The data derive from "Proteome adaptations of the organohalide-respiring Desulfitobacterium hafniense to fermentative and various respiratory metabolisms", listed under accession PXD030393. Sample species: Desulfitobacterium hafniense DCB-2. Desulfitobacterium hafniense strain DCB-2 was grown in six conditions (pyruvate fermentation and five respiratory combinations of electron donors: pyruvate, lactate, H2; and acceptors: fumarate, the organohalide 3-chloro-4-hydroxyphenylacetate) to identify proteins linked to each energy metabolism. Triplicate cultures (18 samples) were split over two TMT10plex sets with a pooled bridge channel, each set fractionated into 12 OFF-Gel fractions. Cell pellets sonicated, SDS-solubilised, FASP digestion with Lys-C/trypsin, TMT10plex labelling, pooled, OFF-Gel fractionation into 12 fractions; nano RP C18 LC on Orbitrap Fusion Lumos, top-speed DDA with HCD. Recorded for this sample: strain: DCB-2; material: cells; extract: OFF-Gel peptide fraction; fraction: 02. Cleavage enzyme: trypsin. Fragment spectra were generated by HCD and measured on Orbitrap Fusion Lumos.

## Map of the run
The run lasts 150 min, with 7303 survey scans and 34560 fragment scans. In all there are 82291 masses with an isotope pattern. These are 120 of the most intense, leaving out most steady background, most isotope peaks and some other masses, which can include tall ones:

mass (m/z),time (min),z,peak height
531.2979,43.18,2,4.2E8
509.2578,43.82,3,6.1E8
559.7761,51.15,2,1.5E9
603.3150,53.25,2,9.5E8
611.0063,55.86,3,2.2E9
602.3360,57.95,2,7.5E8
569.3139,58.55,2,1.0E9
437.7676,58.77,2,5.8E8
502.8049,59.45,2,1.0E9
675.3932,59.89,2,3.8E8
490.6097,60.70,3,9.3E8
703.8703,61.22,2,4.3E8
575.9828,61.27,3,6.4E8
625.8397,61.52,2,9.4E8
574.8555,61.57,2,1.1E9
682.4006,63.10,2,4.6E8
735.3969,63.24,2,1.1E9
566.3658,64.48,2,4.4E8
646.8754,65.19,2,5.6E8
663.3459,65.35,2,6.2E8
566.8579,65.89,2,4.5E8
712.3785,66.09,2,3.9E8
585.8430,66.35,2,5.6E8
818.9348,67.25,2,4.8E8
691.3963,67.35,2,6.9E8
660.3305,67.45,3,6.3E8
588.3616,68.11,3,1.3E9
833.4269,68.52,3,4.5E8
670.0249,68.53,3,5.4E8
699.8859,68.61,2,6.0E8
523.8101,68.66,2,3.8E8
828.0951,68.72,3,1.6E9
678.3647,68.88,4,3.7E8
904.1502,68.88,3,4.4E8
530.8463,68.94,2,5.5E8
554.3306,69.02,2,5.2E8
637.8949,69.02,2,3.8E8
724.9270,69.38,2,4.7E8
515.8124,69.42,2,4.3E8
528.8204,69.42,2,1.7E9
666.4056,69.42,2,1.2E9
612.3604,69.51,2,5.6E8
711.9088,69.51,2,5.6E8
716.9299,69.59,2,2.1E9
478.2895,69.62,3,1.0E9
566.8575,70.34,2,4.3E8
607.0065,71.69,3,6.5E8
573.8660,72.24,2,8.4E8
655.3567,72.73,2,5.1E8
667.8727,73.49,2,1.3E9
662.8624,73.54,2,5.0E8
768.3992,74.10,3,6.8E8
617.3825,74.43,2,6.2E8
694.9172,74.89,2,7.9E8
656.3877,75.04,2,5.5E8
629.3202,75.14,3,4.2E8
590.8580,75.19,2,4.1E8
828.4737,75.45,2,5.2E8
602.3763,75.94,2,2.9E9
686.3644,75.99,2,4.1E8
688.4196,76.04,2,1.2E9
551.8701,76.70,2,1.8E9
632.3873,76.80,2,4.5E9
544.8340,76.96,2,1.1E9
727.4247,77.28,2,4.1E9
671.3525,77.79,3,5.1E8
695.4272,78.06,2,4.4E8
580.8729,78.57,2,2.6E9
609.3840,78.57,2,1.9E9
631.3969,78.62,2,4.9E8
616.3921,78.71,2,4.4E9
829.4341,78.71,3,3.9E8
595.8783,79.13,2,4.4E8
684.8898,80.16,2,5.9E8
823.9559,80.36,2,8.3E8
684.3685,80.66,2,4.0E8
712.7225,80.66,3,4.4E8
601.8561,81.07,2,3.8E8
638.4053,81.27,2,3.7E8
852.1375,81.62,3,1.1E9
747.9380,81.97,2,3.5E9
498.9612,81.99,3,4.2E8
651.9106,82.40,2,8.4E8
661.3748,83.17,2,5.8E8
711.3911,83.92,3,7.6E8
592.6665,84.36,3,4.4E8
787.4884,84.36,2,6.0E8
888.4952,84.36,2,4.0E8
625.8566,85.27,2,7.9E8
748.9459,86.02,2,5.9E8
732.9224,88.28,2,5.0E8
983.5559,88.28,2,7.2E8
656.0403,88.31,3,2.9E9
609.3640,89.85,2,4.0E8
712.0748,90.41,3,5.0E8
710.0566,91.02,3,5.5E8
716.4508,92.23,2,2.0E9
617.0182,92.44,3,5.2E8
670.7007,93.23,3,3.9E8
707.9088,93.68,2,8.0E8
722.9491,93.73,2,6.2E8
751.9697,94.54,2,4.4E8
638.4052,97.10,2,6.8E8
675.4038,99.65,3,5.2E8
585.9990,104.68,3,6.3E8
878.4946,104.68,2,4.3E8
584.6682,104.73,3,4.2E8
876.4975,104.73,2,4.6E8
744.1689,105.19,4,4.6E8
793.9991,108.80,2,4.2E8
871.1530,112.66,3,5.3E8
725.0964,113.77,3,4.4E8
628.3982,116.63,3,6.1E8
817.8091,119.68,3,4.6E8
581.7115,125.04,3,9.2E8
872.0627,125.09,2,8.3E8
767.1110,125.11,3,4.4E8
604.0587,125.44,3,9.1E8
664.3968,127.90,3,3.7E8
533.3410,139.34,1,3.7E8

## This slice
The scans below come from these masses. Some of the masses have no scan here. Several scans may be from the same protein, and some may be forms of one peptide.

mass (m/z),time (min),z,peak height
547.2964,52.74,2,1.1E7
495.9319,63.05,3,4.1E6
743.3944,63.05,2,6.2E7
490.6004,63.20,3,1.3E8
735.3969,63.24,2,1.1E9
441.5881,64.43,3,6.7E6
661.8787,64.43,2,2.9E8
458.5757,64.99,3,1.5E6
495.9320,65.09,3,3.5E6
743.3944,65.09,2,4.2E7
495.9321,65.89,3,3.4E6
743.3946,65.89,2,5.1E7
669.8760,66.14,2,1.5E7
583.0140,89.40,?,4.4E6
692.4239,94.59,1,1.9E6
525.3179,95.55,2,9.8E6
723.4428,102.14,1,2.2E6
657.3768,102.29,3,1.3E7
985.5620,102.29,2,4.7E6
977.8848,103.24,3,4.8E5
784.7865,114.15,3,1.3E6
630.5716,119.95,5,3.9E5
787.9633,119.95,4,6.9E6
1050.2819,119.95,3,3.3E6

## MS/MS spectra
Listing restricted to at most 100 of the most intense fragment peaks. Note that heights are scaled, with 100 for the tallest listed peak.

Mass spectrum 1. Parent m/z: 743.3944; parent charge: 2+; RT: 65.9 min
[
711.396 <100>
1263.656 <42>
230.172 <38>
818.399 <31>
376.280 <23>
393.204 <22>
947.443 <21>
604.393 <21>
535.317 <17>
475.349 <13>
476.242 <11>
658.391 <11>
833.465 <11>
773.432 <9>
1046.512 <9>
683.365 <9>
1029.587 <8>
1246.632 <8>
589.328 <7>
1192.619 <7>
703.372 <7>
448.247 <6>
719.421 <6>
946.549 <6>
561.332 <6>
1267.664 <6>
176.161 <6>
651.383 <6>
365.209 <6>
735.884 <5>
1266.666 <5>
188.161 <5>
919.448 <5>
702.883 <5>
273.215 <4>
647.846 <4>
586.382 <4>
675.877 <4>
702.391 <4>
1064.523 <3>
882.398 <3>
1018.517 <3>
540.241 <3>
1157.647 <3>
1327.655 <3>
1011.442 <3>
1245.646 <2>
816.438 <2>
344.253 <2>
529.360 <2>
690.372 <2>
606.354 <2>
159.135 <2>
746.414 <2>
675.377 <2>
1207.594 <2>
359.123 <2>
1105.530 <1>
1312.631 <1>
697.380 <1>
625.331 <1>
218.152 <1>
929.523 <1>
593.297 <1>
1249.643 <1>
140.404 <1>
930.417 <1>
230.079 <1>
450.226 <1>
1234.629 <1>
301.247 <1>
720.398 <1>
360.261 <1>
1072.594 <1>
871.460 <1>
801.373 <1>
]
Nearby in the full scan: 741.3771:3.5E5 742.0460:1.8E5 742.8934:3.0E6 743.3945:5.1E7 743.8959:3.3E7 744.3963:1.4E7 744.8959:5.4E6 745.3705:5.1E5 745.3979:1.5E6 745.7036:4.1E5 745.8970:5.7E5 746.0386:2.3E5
Rank 1: [TMT6plex]-M[Dioxidation]M[Oxidation]INDEVK[TMT6plex]
Confidence in the match: good, 90%
Source protein: Pyridoxamine 5'-phosphate oxidase-related FMN-binding (Dhaf_0013, B8FXX7)
Marked peaks:
mz,ion
711.40,prec-CH4SO(2+)
230.17,cleaved tag
818.40,b5-CH4SO
376.28,y1
393.20,b1
947.44,b6-CH4SO
604.39,y3
475.35,y2
476.24,b2-CH4SO
833.47,y5
1046.51,b7-CH4SO
1029.59,y7-CH4SO
589.33,b3-CH4SO
703.37,b4-CH4SO
719.42,y4
946.55,y6
365.21,a1
586.38,y3-H2O
702.39,y4-NH3
882.40,b5
540.24,b2
1011.44,b6
816.44,y5-NH3
359.12,internal NDE
625.33,a3
929.52,y6-NH3

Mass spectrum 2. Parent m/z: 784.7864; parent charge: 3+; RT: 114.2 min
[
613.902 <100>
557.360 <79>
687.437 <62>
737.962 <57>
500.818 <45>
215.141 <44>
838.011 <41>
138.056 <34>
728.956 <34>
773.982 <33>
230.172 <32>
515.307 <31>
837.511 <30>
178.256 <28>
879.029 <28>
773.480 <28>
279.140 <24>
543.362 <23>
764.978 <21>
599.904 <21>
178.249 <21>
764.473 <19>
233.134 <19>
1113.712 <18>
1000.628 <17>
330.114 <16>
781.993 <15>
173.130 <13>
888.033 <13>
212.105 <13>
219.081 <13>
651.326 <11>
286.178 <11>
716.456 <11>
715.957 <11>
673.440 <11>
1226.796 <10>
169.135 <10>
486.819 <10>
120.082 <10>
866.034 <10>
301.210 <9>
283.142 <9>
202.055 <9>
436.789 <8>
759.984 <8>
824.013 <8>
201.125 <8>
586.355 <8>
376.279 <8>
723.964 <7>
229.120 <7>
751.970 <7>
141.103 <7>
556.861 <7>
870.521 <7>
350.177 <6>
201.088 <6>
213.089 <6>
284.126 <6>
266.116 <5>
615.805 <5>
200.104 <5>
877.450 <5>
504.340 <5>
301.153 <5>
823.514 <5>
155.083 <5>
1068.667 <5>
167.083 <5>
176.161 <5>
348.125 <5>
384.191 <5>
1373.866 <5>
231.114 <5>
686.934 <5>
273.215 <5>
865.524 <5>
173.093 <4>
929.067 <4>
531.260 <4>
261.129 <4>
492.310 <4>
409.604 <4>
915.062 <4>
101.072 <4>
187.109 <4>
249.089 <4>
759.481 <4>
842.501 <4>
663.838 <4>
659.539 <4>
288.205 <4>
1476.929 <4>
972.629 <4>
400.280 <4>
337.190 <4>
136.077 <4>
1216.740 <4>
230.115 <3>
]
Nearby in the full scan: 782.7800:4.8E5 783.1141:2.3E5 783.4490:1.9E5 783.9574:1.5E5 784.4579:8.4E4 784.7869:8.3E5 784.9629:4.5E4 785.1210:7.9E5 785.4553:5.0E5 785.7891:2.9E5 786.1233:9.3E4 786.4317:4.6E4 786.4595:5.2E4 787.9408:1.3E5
Rank 1: [TMT6plex]-AVDK[TMT6plex]QLIFTAQTVEAM[Oxidation]I
Confidence in the match: firm, 99%
Source protein: Pyridoxamine 5'-phosphate oxidase-related FMN-binding (Dhaf_0013, B8FXX7)
Marked peaks:
mz,ion
613.90,b7(2+)
557.36,b6(2+)
687.44,b8(2+)
737.96,b9(2+)
500.82,b5(2+)
215.14,y2-CH4SO
838.01,b11(2+)+i
728.96,b9-H2O(2+)
773.98,b10(2+)+i
230.17,cleaved tag
515.31,b3
837.51,b11(2+)
879.03,b12-H2O(2+)
773.48,b10(2+)
279.14,y2
764.98,b10-H2O(2+)+i
764.47,b10-H2O(2+)
1113.71,b6
1000.63,b5
330.11,internal EAM[Oxidation]-H2O
173.13,internal TV-CO
888.03,b12(2+)
212.11,internal QT-H2O
219.08,internal AM[Oxidation]
286.18,y3-CH4SO
1226.80,b7
120.08,Imm-F
301.21,b1
283.14,internal TAQ-H2O
436.79,b4(2+)
201.13,internal TV
229.12,internal VE
350.18,y3
201.09,internal EA
200.10,internal AQ
301.15,internal TAQ
155.08,internal TA-H2O
348.13,internal EAM[Oxidation]
1373.87,b8
273.22,a1
173.09,internal TA
261.13,y2-H2O
101.07,Imm-Q
972.63,a5
400.28,b2
230.12,internal QT

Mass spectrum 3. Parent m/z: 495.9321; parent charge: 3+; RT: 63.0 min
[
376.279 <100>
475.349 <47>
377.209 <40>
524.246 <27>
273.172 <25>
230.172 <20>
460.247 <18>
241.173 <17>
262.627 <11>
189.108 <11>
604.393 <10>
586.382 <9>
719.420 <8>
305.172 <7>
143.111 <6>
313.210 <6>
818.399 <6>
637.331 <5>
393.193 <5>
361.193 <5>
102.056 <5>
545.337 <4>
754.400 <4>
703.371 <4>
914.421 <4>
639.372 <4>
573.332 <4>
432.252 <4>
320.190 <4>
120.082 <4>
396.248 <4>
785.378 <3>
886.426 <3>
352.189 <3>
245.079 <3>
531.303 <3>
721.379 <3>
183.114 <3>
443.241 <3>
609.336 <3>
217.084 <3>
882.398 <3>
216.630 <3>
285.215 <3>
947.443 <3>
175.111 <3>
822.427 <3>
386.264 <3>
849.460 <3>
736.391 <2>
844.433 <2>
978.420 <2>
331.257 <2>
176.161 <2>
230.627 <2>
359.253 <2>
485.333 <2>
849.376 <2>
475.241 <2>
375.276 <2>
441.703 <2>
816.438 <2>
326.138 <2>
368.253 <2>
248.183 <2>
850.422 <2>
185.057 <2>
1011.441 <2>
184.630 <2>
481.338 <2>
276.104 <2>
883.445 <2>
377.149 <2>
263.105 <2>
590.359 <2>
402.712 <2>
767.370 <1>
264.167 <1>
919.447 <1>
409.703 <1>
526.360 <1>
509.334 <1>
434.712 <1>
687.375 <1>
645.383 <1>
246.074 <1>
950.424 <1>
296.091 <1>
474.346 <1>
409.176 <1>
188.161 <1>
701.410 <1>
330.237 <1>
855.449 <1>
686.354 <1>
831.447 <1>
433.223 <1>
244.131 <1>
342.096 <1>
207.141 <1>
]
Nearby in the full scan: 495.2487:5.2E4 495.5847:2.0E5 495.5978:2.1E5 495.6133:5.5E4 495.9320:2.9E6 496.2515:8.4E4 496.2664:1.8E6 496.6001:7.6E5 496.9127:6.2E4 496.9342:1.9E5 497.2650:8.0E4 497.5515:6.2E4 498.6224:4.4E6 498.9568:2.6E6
The same neutral mass as scan 1, at another charge, but 3 min earlier. A modification may sit on another residue here, which would move the fragments between the two sites. Recurring here: scan 1's b5, b6, y1, y2, y3 and y4.
Rank 1: [TMT6plex]-M[Oxidation]M[Dioxidation]INDEVK[TMT6plex]
Confidence in the match: good, 85%
Source protein: Pyridoxamine 5'-phosphate oxidase-related FMN-binding (Dhaf_0013, B8FXX7)
Marked peaks:
mz,ion
376.28,y1
475.35,y2
377.21,b1
230.17,cleaved tag
604.39,y3
586.38,y3-H2O
719.42,y4
818.40,b5-CH4SO
102.06,Imm-E
703.37,b4-CH4SO
882.40,b5
947.44,b6-CH4SO
359.25,y1-NH3
816.44,y5-NH3
1011.44,b6
767.37,b4
701.41,y4-H2O

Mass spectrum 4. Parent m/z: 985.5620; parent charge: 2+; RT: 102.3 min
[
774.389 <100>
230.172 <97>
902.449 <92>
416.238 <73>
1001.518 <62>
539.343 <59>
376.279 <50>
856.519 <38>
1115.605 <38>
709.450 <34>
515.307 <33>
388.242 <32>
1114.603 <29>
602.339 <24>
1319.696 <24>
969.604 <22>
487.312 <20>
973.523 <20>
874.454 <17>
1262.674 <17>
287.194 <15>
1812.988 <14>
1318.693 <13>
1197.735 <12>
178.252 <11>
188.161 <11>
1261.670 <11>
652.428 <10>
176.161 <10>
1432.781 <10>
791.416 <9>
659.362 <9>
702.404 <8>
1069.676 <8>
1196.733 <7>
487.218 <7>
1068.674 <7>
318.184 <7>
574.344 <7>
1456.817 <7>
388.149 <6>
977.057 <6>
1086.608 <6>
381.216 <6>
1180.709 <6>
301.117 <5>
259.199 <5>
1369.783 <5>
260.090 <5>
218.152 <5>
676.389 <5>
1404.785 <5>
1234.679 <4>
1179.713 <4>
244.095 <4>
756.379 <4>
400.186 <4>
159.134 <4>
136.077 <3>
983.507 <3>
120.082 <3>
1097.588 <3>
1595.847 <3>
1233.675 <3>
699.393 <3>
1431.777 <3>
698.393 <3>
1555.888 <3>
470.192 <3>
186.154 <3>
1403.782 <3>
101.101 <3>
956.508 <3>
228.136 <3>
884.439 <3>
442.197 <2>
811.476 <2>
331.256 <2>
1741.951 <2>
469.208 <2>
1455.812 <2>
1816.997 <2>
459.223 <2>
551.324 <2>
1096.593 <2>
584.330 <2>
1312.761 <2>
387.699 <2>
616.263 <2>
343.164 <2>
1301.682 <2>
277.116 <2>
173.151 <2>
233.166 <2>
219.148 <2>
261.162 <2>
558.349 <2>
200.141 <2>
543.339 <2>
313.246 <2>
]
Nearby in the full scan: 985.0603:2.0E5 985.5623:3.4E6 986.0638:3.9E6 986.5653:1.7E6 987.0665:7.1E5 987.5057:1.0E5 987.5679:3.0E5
Rank 1: [TMT6plex]-GEVSGDQVIFGIYK[TMT6plex]
Confidence in the match: firm, 99%
Source protein: Pyridoxamine 5'-phosphate oxidase-related FMN-binding (Dhaf_0013, B8FXX7)
Marked peaks:
mz,ion
774.39,b6
230.17,cleaved tag
902.45,b7
416.24,b2
1001.52,b8
539.34,y2
376.28,y1
856.52,y5
1115.61,b9+i
709.45,y4
515.31,b3
388.24,a2
1114.60,b9
602.34,b4
969.60,y6
487.31,a3
973.52,a8
874.45,a7
287.19,b1
1318.69,b11
1261.67,b10
652.43,y3
659.36,b5
1069.68,y7+i
1196.73,y8
1068.67,y7
318.18,internal IFG
574.34,a4
388.15,internal SGDQ
1086.61,a9
1180.71,y8-NH3+i
301.12,internal GDQ
259.20,a1
260.09,internal SGD
676.39,y10-NH3(2+)
1404.79,a12+i
1234.68,a10+i
1179.71,y8-NH3
244.10,internal DQ
756.38,b6-H2O
400.19,internal GDQV
136.08,Imm-Y
983.51,b8-H2O
120.08,Imm-F
1233.68,a10
1431.78,b12
1403.78,a12
228.14,internal QV
884.44,b7-H2O
1455.81,y11
1096.59,b9-H2O
584.33,b4-H2O
343.16,internal DQV
233.17,internal IF-CO
261.16,internal IF
200.14,internal QV-CO

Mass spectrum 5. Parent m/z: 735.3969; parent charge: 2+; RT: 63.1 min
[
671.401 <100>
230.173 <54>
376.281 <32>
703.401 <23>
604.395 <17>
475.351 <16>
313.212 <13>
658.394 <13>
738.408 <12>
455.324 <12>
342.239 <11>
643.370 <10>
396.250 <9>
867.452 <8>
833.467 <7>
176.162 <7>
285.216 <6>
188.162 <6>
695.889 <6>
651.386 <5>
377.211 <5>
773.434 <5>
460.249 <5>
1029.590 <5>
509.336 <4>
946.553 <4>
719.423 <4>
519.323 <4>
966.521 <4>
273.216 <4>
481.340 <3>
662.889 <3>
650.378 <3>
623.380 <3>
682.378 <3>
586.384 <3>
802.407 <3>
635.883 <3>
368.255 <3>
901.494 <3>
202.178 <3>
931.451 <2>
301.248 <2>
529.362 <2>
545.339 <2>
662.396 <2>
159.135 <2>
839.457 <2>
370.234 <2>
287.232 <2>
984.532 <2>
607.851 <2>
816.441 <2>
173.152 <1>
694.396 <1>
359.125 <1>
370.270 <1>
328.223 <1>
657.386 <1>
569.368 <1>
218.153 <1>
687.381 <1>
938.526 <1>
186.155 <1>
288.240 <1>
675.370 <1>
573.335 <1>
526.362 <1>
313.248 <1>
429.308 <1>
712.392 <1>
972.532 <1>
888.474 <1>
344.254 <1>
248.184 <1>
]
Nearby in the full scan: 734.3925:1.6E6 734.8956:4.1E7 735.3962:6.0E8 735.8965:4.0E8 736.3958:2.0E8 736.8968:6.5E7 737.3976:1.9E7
Against scan 1, this peptide measures about 16.00 Da lighter. The peaks in common include that scan's y1, y2, y3, y4, y5 and y6. Shifted by that mass: scan 1's b1 to 377.21.
Rank 1: [TMT6plex]-M[Oxidation]M[Oxidation]INDEVK[TMT6plex]
Confidence in the match: firm, 99%
Source protein: Pyridoxamine 5'-phosphate oxidase-related FMN-binding (Dhaf_0013, B8FXX7)
Marked peaks:
mz,ion
230.17,cleaved tag
376.28,y1
703.40,prec-CH4SO(2+)
604.40,y3
475.35,y2
833.47,y5
377.21,b1
460.25,b2-CH4SO
1029.59,y7-CH4SO
946.55,y6
719.42,y4
586.38,y3-H2O
802.41,b5-CH4SO
931.45,b6-CH4SO
816.44,y5-NH3
687.38,b4-CH4SO
573.34,b3-CH4SO

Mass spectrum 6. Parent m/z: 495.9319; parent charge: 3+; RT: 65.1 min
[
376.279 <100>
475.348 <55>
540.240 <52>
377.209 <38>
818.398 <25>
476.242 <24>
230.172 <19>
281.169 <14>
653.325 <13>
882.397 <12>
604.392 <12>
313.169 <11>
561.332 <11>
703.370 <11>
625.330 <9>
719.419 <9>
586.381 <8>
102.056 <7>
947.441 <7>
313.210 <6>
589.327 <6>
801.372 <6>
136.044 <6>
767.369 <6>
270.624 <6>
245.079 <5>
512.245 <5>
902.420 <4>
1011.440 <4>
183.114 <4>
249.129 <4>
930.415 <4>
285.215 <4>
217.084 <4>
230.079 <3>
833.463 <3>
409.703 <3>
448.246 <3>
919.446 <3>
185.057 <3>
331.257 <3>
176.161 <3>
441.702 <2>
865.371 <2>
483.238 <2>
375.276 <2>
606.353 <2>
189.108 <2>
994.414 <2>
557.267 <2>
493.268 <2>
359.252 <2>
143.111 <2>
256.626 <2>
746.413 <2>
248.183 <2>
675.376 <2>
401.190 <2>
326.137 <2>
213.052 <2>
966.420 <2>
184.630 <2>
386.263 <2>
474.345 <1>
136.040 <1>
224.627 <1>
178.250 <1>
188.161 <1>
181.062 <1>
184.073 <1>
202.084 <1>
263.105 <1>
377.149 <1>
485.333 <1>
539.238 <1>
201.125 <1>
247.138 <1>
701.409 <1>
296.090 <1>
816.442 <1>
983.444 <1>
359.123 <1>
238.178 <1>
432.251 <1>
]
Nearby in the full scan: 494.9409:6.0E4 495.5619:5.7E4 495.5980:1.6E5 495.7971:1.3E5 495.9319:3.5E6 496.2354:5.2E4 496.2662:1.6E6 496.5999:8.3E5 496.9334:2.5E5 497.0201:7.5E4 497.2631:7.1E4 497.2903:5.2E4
Same neutral mass as scan 1, at another charge. A modification may sit on another residue here, which would move the fragments between the two sites. Recurring here: scan 1's b2, b5, b6, y1, y2, y3, y4 and y5.
Rank 1: [TMT6plex]-M[Oxidation]M[Dioxidation]INDEVK[TMT6plex]
Confidence in the match: good, 90%
Source protein: Pyridoxamine 5'-phosphate oxidase-related FMN-binding (Dhaf_0013, B8FXX7)
Marked peaks:
mz,ion
376.28,y1
475.35,y2
540.24,b2
377.21,b1
818.40,b5-CH4SO
476.24,b2-CH4SO
230.17,cleaved tag
653.33,b3
882.40,b5
604.39,y3
703.37,b4-CH4SO
625.33,a3
719.42,y4
586.38,y3-H2O
102.06,Imm-E
947.44,b6-CH4SO
589.33,b3-CH4SO
767.37,b4
245.08,internal DE
512.25,a2
1011.44,b6
217.08,internal DE-CO
230.08,internal ND
833.46,y5
865.37,b5-NH3
994.41,b6-NH3
359.25,y1-NH3
202.08,internal ND-CO
701.41,y4-H2O
816.44,y5-NH3
983.44,a6
359.12,internal NDE
238.18,y2(2+)

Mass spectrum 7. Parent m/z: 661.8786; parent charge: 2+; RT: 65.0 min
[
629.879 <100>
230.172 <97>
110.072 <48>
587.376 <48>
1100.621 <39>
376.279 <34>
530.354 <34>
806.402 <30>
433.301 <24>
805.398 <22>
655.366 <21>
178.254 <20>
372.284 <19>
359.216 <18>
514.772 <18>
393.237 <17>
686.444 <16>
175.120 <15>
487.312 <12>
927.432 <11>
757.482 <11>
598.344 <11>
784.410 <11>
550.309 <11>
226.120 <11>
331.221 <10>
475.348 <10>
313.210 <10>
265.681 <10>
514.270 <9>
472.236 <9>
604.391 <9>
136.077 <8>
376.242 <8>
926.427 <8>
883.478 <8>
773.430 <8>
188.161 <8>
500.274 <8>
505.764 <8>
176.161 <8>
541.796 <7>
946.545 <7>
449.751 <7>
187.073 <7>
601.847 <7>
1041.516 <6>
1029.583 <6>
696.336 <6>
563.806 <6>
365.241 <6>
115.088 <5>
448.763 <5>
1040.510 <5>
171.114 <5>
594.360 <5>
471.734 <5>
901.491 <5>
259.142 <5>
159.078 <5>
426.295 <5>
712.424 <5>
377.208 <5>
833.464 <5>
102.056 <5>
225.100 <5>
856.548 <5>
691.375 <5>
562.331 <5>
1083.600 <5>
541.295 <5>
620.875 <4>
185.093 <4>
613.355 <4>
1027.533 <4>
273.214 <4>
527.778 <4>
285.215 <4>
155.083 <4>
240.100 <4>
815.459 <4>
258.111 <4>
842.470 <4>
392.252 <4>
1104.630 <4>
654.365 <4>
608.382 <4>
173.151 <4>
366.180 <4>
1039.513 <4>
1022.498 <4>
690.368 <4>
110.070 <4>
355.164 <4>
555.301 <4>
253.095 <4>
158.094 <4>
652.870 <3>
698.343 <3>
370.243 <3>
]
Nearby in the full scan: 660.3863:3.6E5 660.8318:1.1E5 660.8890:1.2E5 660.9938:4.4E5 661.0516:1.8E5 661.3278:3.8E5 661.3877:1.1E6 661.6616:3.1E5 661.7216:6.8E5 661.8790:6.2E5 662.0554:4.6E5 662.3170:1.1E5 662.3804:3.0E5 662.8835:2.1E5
Against scan 5, this peptide measures about 147.04 Da lighter. Shared peaks include scan 5's b1, y1, y2, y3, y5 and y6.
Rank 1: [TMT6plex]-M[Oxidation]INDEVK[TMT6plex]
Confidence in the match: good, 90%
Source protein: Pyridoxamine 5'-phosphate oxidase-related FMN-binding (Dhaf_0013, B8FXX7)
Marked peaks:
mz,ion
629.88,prec-CH4SO(2+)
230.17,cleaved tag
376.28,y1
655.37,b4-CH4SO
784.41,b5-CH4SO
475.35,y2
604.39,y3
883.48,b6-CH4SO
946.55,y6
426.30,b2-CH4SO
377.21,b1
833.46,y5
102.06,Imm-E
815.46,y5-H2O
652.87,prec-H2O(2+)

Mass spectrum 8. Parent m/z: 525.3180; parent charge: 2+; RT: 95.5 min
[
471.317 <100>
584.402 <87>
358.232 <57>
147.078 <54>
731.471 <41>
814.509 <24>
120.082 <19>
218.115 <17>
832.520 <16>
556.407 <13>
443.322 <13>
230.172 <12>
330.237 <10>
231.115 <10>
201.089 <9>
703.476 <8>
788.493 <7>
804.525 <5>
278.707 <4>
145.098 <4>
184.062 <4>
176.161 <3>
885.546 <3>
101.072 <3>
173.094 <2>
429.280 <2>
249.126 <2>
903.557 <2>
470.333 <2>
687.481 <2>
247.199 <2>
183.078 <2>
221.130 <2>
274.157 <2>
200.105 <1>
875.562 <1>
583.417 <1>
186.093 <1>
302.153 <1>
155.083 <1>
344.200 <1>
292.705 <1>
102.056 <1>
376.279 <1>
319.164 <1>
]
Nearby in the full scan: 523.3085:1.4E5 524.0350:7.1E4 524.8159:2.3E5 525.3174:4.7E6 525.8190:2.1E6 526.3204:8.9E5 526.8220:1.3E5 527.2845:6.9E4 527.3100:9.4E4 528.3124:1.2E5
Rank 1: [TMT6plex]-QLIFTAQ
Confidence in the match: firm, 99%
Source protein: Pyridoxamine 5'-phosphate oxidase-related FMN-binding (Dhaf_0013, B8FXX7)
Marked peaks:
mz,ion
471.32,b2
584.40,b3
358.23,b1
147.08,y1
731.47,b4
814.51,b5-H2O
120.08,Imm-F
218.12,y2
832.52,b5
556.41,a3
443.32,a2
230.17,cleaved tag
330.24,a1
231.12,internal FT-H2O
201.09,y2-NH3
703.48,a4
804.53,a5
145.10,internal TA-CO
885.55,b6-H2O
101.07,Imm-Q
173.09,internal TA
249.13,internal FT
903.56,b6
221.13,internal FT-CO
200.11,y2-H2O
875.56,a6
155.08,internal TA-H2O
319.16,y3

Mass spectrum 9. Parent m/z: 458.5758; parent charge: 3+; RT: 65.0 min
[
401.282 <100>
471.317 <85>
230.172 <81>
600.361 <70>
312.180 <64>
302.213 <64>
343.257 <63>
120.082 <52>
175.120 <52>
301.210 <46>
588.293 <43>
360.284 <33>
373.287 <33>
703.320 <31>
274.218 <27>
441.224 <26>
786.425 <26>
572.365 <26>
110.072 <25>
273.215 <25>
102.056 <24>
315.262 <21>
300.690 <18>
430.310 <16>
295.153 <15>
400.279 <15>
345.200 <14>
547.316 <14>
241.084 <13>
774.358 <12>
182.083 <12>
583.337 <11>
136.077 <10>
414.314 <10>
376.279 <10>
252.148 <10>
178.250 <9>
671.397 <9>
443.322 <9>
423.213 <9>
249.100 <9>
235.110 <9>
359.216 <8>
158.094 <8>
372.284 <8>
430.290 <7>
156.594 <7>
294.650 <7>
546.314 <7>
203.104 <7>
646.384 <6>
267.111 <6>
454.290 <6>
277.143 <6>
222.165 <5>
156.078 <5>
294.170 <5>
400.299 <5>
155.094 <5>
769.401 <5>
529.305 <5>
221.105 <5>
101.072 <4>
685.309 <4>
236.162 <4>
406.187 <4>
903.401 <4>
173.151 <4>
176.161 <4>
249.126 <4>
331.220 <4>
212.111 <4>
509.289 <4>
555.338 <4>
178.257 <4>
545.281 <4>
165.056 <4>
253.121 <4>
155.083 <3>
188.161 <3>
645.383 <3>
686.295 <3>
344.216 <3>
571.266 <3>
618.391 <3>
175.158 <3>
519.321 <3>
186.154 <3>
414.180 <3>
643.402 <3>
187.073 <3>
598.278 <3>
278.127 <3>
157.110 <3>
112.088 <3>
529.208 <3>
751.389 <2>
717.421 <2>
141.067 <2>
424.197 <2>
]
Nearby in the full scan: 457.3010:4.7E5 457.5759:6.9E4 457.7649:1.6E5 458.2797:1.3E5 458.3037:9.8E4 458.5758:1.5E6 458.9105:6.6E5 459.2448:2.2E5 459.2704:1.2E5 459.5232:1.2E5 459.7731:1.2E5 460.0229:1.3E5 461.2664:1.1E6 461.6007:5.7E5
Rank 1: [TMT6plex]-LQEADFEHR
Confidence in the match: firm, 99%
Source protein: Sugar fermentation stimulation protein homolog (sfsA, B8FZM2)
Marked peaks:
mz,ion
471.32,b2
230.17,cleaved tag
600.36,b3
312.18,y2
343.26,b1
120.08,Imm-F
175.12,y1
588.29,y4
703.32,y5
441.22,y3
786.43,b5
572.37,a3
110.07,Imm-H
102.06,Imm-E
315.26,a1
295.15,y2-NH3
774.36,y6
583.34,b3-NH3
671.40,b4
443.32,a2
423.21,y3-H2O
249.10,internal EH-H2O
158.09,y1-NH3
156.59,y2(2+)
294.65,y4(2+)
267.11,internal EH
454.29,b2-NH3
294.17,y2-H2O
769.40,b5-NH3
101.07,Imm-Q
685.31,y5-H2O
903.40,y7
212.11,y3-H2O(2+)
686.30,y5-NH3
571.27,y4-NH3
414.18,internal FEH
643.40,a4
187.07,internal AD
157.11,y1-H2O
112.09,Imm-R-NH3
529.21,internal DFEH
424.20,y3-NH3

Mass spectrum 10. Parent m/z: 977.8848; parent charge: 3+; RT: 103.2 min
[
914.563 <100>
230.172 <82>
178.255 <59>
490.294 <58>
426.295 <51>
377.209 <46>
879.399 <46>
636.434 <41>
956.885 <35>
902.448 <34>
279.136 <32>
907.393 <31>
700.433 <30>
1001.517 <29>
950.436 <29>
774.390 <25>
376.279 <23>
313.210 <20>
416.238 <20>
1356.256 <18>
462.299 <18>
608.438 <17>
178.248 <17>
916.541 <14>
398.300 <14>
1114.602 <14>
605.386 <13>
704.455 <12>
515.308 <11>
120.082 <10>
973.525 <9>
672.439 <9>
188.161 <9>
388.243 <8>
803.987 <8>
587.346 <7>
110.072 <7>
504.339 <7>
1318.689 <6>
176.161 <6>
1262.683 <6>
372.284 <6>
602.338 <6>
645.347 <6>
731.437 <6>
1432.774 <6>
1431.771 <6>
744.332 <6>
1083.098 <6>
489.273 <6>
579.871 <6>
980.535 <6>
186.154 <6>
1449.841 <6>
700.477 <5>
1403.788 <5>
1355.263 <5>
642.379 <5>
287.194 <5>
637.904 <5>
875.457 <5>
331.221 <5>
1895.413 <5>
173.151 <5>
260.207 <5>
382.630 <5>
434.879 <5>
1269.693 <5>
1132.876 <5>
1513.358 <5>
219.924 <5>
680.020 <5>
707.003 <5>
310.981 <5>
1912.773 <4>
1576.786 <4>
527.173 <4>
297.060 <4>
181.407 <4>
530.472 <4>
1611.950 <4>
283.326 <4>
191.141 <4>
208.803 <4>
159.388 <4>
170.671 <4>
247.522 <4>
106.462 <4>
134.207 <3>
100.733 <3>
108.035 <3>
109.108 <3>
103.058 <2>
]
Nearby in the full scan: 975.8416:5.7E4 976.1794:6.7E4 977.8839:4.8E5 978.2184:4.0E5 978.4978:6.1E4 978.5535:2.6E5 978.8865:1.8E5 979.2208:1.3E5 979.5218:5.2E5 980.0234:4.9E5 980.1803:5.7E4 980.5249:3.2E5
Against scan 4, this peptide measures about 961.52 Da heavier. The peaks in common include that scan's b4, b6, b7, b8, b9, b11, b12 and y1.
Rank 1: [TMT6plex]-GEVSGDQVIFGIYK[TMT6plex]M[Oxidation]EVTQK[TMT6plex]
Confidence in the match: firm, 99%
Source protein: Pyridoxamine 5'-phosphate oxidase-related FMN-binding (Dhaf_0013, B8FXX7)
Marked peaks:
mz,ion
230.17,cleaved tag
902.45,b7
1001.52,b8
774.39,b6
376.28,y1
416.24,b2
916.54,y6-CH4SO
1114.60,b9
605.39,y3
704.46,y4
515.31,b3
120.08,Imm-F
973.53,a8
388.24,a2
504.34,y2
1318.69,b11
602.34,b4
1432.77,b12+i
1431.77,b12
980.54,y6
1403.79,a12
287.19,b1

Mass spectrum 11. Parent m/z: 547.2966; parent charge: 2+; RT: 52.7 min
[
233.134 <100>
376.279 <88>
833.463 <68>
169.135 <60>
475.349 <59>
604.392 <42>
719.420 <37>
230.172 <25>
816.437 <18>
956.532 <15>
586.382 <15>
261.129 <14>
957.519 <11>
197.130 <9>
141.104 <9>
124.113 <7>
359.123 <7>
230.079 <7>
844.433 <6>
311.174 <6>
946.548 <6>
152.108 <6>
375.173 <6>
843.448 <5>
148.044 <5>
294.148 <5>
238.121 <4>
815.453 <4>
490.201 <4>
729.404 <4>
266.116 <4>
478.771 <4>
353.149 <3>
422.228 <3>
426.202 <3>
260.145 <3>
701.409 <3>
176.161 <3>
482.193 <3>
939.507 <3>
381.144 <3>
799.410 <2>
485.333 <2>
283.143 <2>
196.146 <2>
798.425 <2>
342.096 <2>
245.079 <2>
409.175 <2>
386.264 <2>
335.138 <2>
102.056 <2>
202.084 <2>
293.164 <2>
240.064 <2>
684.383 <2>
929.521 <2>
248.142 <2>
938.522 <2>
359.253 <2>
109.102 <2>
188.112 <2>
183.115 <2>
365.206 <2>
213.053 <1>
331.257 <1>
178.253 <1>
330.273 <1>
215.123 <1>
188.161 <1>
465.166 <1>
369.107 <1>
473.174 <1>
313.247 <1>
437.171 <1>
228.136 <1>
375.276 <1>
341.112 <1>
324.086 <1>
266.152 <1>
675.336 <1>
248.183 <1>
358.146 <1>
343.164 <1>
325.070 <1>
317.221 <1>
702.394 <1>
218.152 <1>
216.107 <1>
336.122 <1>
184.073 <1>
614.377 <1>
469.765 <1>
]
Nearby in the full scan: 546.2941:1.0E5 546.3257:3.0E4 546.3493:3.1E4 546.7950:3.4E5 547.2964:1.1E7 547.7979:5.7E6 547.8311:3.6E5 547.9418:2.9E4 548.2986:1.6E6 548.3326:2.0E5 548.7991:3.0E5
Compared with scan 7, this peptide measures about 229.16 Da lighter. The peaks in common include that scan's y1, y2, y3, y5 and y6.
Rank 1: M[Oxidation]INDEVK[TMT6plex]
Confidence in the match: firm, 99%
Source protein: Pyridoxamine 5'-phosphate oxidase-related FMN-binding (Dhaf_0013, B8FXX7)
Marked peaks:
mz,ion
233.13,a2
376.28,y1
833.46,y5
475.35,y2
604.39,y3
719.42,y4
230.17,cleaved tag
816.44,y5-NH3
586.38,y3-H2O
261.13,b2
197.13,b2-CH4SO
359.12,internal NDE
230.08,internal ND
311.17,b3-CH4SO
946.55,y6
375.17,b3
815.45,y5-H2O
490.20,b4
426.20,b4-CH4SO
701.41,y4-H2O
245.08,internal DE
102.06,Imm-E
202.08,internal ND-CO
929.52,y6-NH3
359.25,y1-NH3
473.17,b4-NH3
228.14,internal IN
341.11,internal NDE-H2O
358.15,b3-NH3
343.16,internal IND
702.39,y4-NH3

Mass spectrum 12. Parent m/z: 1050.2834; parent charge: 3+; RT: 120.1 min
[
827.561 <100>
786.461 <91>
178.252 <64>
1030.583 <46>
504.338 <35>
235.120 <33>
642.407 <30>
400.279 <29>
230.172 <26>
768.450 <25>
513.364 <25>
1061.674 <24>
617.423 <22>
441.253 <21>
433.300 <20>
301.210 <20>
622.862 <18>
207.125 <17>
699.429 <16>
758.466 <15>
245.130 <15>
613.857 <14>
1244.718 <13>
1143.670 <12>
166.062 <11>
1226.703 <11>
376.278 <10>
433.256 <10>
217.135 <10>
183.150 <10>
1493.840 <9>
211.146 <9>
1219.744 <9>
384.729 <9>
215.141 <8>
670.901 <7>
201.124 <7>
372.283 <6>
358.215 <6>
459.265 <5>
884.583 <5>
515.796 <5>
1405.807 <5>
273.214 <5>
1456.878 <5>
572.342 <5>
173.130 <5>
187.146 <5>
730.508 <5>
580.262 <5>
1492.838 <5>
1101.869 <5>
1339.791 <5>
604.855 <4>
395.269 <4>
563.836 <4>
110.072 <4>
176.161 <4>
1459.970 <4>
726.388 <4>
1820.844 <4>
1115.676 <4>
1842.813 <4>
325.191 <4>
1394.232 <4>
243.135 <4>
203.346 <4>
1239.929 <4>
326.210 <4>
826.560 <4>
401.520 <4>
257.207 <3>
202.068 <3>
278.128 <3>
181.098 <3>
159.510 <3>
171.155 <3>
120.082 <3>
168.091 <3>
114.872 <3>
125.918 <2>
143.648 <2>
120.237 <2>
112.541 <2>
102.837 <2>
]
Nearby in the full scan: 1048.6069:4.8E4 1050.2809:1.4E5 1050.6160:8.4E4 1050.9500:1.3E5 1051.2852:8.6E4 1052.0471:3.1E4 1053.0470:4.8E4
Rank 1: [TMT6plex]-AVIEGSPFITLVTVSADGTPHPIIAGK[TMT6plex]
Confidence in the match: firm, 99%
Source protein: Pyridoxamine 5'-phosphate oxidase-related FMN-binding (Dhaf_0013, B8FXX7)
Marked peaks:
mz,ion
827.56,y6
786.46,b6
1030.58,b8
504.34,y3
235.12,internal PH
642.41,b4
400.28,b2
230.17,cleaved tag
768.45,b6-H2O
513.36,b3
1061.67,y8
617.42,y4
433.30,y2
301.21,b1
207.13,internal PH-CO
699.43,b5
758.47,a6
245.13,internal PF
1244.72,b10
1143.67,b9
1226.70,b10-H2O
376.28,y1
217.14,internal PF-CO
183.15,internal PI-CO
211.15,internal PI
1219.74,y10
215.14,internal IT
201.12,internal VT
372.28,a2
358.22,internal PFI
459.27,internal PFIT
1405.81,y12
273.21,a1
1456.88,b12
173.13,internal VT-CO
187.15,internal IT-CO
730.51,y5
1492.84,y13
1339.79,b11-H2O
395.27,internal PIIA
110.07,Imm-H
1115.68,a9
243.14,internal IE
120.08,Imm-F

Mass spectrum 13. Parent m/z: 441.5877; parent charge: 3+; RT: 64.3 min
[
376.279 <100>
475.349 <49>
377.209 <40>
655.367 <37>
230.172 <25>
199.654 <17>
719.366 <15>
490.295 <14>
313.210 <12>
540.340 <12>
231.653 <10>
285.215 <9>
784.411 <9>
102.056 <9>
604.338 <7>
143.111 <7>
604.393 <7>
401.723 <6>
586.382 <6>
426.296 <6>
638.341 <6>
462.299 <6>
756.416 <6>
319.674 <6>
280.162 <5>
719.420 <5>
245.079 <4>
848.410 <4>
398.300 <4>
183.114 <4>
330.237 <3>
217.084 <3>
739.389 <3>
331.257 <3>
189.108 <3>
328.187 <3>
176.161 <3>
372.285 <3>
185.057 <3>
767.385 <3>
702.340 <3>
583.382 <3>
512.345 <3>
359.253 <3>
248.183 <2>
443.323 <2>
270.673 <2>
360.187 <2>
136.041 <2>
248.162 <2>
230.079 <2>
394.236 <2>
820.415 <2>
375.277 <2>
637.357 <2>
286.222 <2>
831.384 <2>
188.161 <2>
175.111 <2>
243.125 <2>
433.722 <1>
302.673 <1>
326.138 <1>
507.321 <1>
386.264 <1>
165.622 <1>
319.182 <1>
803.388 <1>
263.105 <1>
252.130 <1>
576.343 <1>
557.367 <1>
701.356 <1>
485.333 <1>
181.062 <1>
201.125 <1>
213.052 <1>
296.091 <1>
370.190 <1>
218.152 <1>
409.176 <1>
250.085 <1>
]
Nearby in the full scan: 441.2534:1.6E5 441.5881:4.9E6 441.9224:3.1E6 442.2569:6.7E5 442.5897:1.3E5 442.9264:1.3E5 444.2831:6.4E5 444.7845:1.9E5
The same neutral mass as scan 7, at another charge. The peaks in common include that scan's b1, y1, y2 and y3.
Rank 1: [TMT6plex]-M[Oxidation]INDEVK[TMT6plex]
Confidence in the match: firm, 99%
Source protein: Pyridoxamine 5'-phosphate oxidase-related FMN-binding (Dhaf_0013, B8FXX7)
Marked peaks:
mz,ion
376.28,y1
475.35,y2
377.21,b1
655.37,b4-CH4SO
230.17,cleaved tag
719.37,b4
490.30,b2
540.34,b3-CH4SO
784.41,b5-CH4SO
102.06,Imm-E
604.34,b3
604.39,y3
586.38,y3-H2O
426.30,b2-CH4SO
462.30,a2
719.42,y4
245.08,internal DE
848.41,b5
217.08,internal DE-CO
702.34,b4-NH3
359.25,y1-NH3
230.08,internal ND
820.42,a5
831.38,b5-NH3
576.34,a3
701.36,b4-H2O

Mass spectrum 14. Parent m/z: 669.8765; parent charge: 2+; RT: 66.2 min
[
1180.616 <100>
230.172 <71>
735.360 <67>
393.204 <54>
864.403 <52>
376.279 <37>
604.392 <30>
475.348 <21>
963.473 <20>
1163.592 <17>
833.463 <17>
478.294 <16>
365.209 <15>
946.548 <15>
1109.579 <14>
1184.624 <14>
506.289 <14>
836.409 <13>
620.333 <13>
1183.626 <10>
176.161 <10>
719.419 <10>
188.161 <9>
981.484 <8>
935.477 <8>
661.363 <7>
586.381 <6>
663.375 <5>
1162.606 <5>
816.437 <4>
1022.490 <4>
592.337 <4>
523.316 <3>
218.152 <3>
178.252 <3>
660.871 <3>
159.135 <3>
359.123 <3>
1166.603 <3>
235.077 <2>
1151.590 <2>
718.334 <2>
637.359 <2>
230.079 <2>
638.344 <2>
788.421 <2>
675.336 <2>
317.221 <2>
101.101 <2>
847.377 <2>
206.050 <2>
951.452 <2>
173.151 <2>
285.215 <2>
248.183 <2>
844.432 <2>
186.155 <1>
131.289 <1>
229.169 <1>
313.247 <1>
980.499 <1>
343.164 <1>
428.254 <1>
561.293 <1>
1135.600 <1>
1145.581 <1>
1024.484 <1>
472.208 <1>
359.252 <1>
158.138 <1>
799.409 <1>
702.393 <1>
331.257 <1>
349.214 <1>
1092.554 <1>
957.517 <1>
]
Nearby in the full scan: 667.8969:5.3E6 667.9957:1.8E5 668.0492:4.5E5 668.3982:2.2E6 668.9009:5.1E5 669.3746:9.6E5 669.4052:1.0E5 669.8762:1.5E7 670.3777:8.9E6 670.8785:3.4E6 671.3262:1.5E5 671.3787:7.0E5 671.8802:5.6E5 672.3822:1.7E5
Compared with scan 7, this peptide measures about 16.00 Da heavier. Recurring here: scan 7's y1, y2, y3, y5 and y6. Shifted by that mass: scan 7's b1 to 393.20.
Rank 1: [TMT6plex]-M[Dioxidation]INDEVK[TMT6plex]
Confidence in the match: good, 90%
Source protein: Pyridoxamine 5'-phosphate oxidase-related FMN-binding (Dhaf_0013, B8FXX7)
Marked peaks:
mz,ion
230.17,cleaved tag
735.36,b4
393.20,b1
864.40,b5
376.28,y1
604.39,y3
475.35,y2
963.47,b6
833.46,y5
478.29,a2
365.21,a1
946.55,y6
506.29,b2
836.41,a5
620.33,b3
719.42,y4
935.48,a6
661.36,prec-NH3(2+)
586.38,y3-H2O
816.44,y5-NH3
592.34,a3
660.87,prec-H2O(2+)
359.12,internal NDE
718.33,b4-NH3
230.08,internal ND
847.38,b5-NH3
343.16,internal IND
472.21,internal INDE
359.25,y1-NH3
702.39,y4-NH3

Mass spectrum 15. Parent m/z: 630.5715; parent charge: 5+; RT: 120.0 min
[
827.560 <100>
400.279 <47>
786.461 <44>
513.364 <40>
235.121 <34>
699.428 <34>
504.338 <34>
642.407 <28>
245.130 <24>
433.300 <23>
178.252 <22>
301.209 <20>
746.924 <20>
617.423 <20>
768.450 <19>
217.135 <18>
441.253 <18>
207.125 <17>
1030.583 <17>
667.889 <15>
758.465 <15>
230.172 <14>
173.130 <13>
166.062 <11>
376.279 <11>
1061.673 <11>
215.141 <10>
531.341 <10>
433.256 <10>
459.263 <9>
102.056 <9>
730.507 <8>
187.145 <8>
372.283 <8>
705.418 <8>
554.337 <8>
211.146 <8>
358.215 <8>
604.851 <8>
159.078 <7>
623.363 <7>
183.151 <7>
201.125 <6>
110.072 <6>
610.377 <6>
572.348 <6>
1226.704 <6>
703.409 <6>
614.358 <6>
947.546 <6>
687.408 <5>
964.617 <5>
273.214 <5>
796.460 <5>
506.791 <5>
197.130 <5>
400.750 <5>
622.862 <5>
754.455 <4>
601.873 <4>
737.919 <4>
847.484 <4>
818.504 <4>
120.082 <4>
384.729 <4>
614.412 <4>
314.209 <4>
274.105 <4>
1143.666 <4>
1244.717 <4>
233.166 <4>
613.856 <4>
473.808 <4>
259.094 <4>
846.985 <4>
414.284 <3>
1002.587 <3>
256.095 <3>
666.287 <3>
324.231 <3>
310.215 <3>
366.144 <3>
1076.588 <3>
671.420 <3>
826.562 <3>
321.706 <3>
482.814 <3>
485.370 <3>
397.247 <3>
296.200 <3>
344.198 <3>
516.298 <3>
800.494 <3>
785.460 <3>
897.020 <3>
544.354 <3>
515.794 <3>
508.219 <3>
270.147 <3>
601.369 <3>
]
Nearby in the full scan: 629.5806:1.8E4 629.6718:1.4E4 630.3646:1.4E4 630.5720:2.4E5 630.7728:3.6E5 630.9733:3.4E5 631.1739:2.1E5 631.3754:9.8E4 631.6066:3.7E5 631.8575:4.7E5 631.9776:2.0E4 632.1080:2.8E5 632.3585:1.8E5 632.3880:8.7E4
The same neutral mass as scan 12, at another charge and at about the same time. Shared peaks include scan 12's b10, y1, y2, y3, y4, y5, y6 and y8.
Rank 1: [TMT6plex]-AVIEGSPFITLVTVSADGTPHPIIAGK[TMT6plex]
Confidence in the match: firm, 99%
Source protein: Pyridoxamine 5'-phosphate oxidase-related FMN-binding (Dhaf_0013, B8FXX7)
Marked peaks:
mz,ion
827.56,y6
400.28,b2
786.46,b6
513.36,b3
235.12,internal PH
699.43,b5
504.34,y3
642.41,b4
245.13,internal PF
433.30,y2
301.21,b1
746.92,y13(2+)
617.42,y4
768.45,b6-H2O
217.14,internal PF-CO
207.13,internal PH-CO
1030.58,b8
667.89,y11(2+)
758.47,a6
230.17,cleaved tag
173.13,internal VT-CO
376.28,y1
1061.67,y8
215.14,internal IT
531.34,y8(2+)
459.26,internal PFIT
102.06,Imm-E
730.51,y5
187.15,internal IT-CO
372.28,a2
211.15,internal PI
358.22,internal PFI
159.08,internal SA
183.15,internal PI-CO
201.13,internal VT
110.07,Imm-H
610.38,y10(2+)
572.35,internal PFITL
1226.70,b10-H2O
703.41,y12(2+)
964.62,y7
273.21,a1
796.46,y14(2+)
197.13,internal IT-H2O
737.92,y13-H2O(2+)
847.48,y15(2+)+i
120.08,Imm-F
614.41,a4
314.21,internal TLV
274.11,internal EGS
1143.67,b9
1244.72,b10
846.99,y15(2+)
414.28,y6(2+)
1002.59,a8
256.10,internal EGS-H2O
324.23,internal PII
671.42,internal PFITLV
482.81,y7(2+)
485.37,a3
296.20,internal TLV-H2O
601.37,y10-H2O(2+)

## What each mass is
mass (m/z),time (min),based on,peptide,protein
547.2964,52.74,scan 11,M[Oxidation]INDEVK[TMT6plex],Pyridoxamine 5'-phosphate oxidase-related FMN-binding (B8FXX7)
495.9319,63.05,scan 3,[TMT6plex]-M[Oxidation]M[Dioxidation]INDEVK[TMT6plex],Pyridoxamine 5'-phosphate oxidase-related FMN-binding (B8FXX7)
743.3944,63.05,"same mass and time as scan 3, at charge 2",[TMT6plex]-M[Oxidation]M[Dioxidation]INDEVK[TMT6plex],Pyridoxamine 5'-phosphate oxidase-related FMN-binding (B8FXX7)
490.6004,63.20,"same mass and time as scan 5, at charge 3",[TMT6plex]-M[Oxidation]M[Oxidation]INDEVK[TMT6plex],Pyridoxamine 5'-phosphate oxidase-related FMN-binding (B8FXX7)
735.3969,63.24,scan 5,[TMT6plex]-M[Oxidation]M[Oxidation]INDEVK[TMT6plex],Pyridoxamine 5'-phosphate oxidase-related FMN-binding (B8FXX7)
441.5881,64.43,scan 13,[TMT6plex]-M[Oxidation]INDEVK[TMT6plex],Pyridoxamine 5'-phosphate oxidase-related FMN-binding (B8FXX7)
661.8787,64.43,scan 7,[TMT6plex]-M[Oxidation]INDEVK[TMT6plex],Pyridoxamine 5'-phosphate oxidase-related FMN-binding (B8FXX7)
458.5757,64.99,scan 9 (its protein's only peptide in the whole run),[TMT6plex]-LQEADFEHR,sfsA (rests on one peptide)
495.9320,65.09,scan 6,[TMT6plex]-M[Oxidation]M[Dioxidation]INDEVK[TMT6plex],Pyridoxamine 5'-phosphate oxidase-related FMN-binding (B8FXX7)
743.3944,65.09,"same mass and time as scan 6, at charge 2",[TMT6plex]-M[Oxidation]M[Dioxidation]INDEVK[TMT6plex],Pyridoxamine 5'-phosphate oxidase-related FMN-binding (B8FXX7)
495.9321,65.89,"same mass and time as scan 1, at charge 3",[TMT6plex]-M[Dioxidation]M[Oxidation]INDEVK[TMT6plex],Pyridoxamine 5'-phosphate oxidase-related FMN-binding (B8FXX7)
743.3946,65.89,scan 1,[TMT6plex]-M[Dioxidation]M[Oxidation]INDEVK[TMT6plex],Pyridoxamine 5'-phosphate oxidase-related FMN-binding (B8FXX7)
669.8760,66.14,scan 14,[TMT6plex]-M[Dioxidation]INDEVK[TMT6plex],Pyridoxamine 5'-phosphate oxidase-related FMN-binding (B8FXX7)
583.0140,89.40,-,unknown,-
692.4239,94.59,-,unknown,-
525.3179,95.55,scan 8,[TMT6plex]-QLIFTAQ,Pyridoxamine 5'-phosphate oxidase-related FMN-binding (B8FXX7)
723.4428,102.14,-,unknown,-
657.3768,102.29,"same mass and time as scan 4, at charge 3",[TMT6plex]-GEVSGDQVIFGIYK[TMT6plex],Pyridoxamine 5'-phosphate oxidase-related FMN-binding (B8FXX7)
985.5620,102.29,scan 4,[TMT6plex]-GEVSGDQVIFGIYK[TMT6plex],Pyridoxamine 5'-phosphate oxidase-related FMN-binding (B8FXX7)
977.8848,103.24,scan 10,[TMT6plex]-GEVSGDQVIFGIYK[TMT6plex]M[Oxidation]EVTQK[TMT6plex],Pyridoxamine 5'-phosphate oxidase-related FMN-binding (B8FXX7)
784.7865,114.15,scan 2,[TMT6plex]-AVDK[TMT6plex]QLIFTAQTVEAM[Oxidation]I,Pyridoxamine 5'-phosphate oxidase-related FMN-binding (B8FXX7)
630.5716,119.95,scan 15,[TMT6plex]-AVIEGSPFITLVTVSADGTPHPIIAGK[TMT6plex],Pyridoxamine 5'-phosphate oxidase-related FMN-binding (B8FXX7)
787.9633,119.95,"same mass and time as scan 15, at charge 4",[TMT6plex]-AVIEGSPFITLVTVSADGTPHPIIAGK[TMT6plex],Pyridoxamine 5'-phosphate oxidase-related FMN-binding (B8FXX7)
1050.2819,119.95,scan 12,[TMT6plex]-AVIEGSPFITLVTVSADGTPHPIIAGK[TMT6plex],Pyridoxamine 5'-phosphate oxidase-related FMN-binding (B8FXX7)

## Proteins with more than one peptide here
- Scans 1, 2, 3, 4, 5, 6, 7, 8, 10, 11, 12, 13, 14 and 15: 7 peptides of Pyridoxamine 5'-phosphate oxidase-related FMN-binding (Dhaf_0013, B8FXX7). These scans cover residues 1-55 and 85-101 of its 101 residues.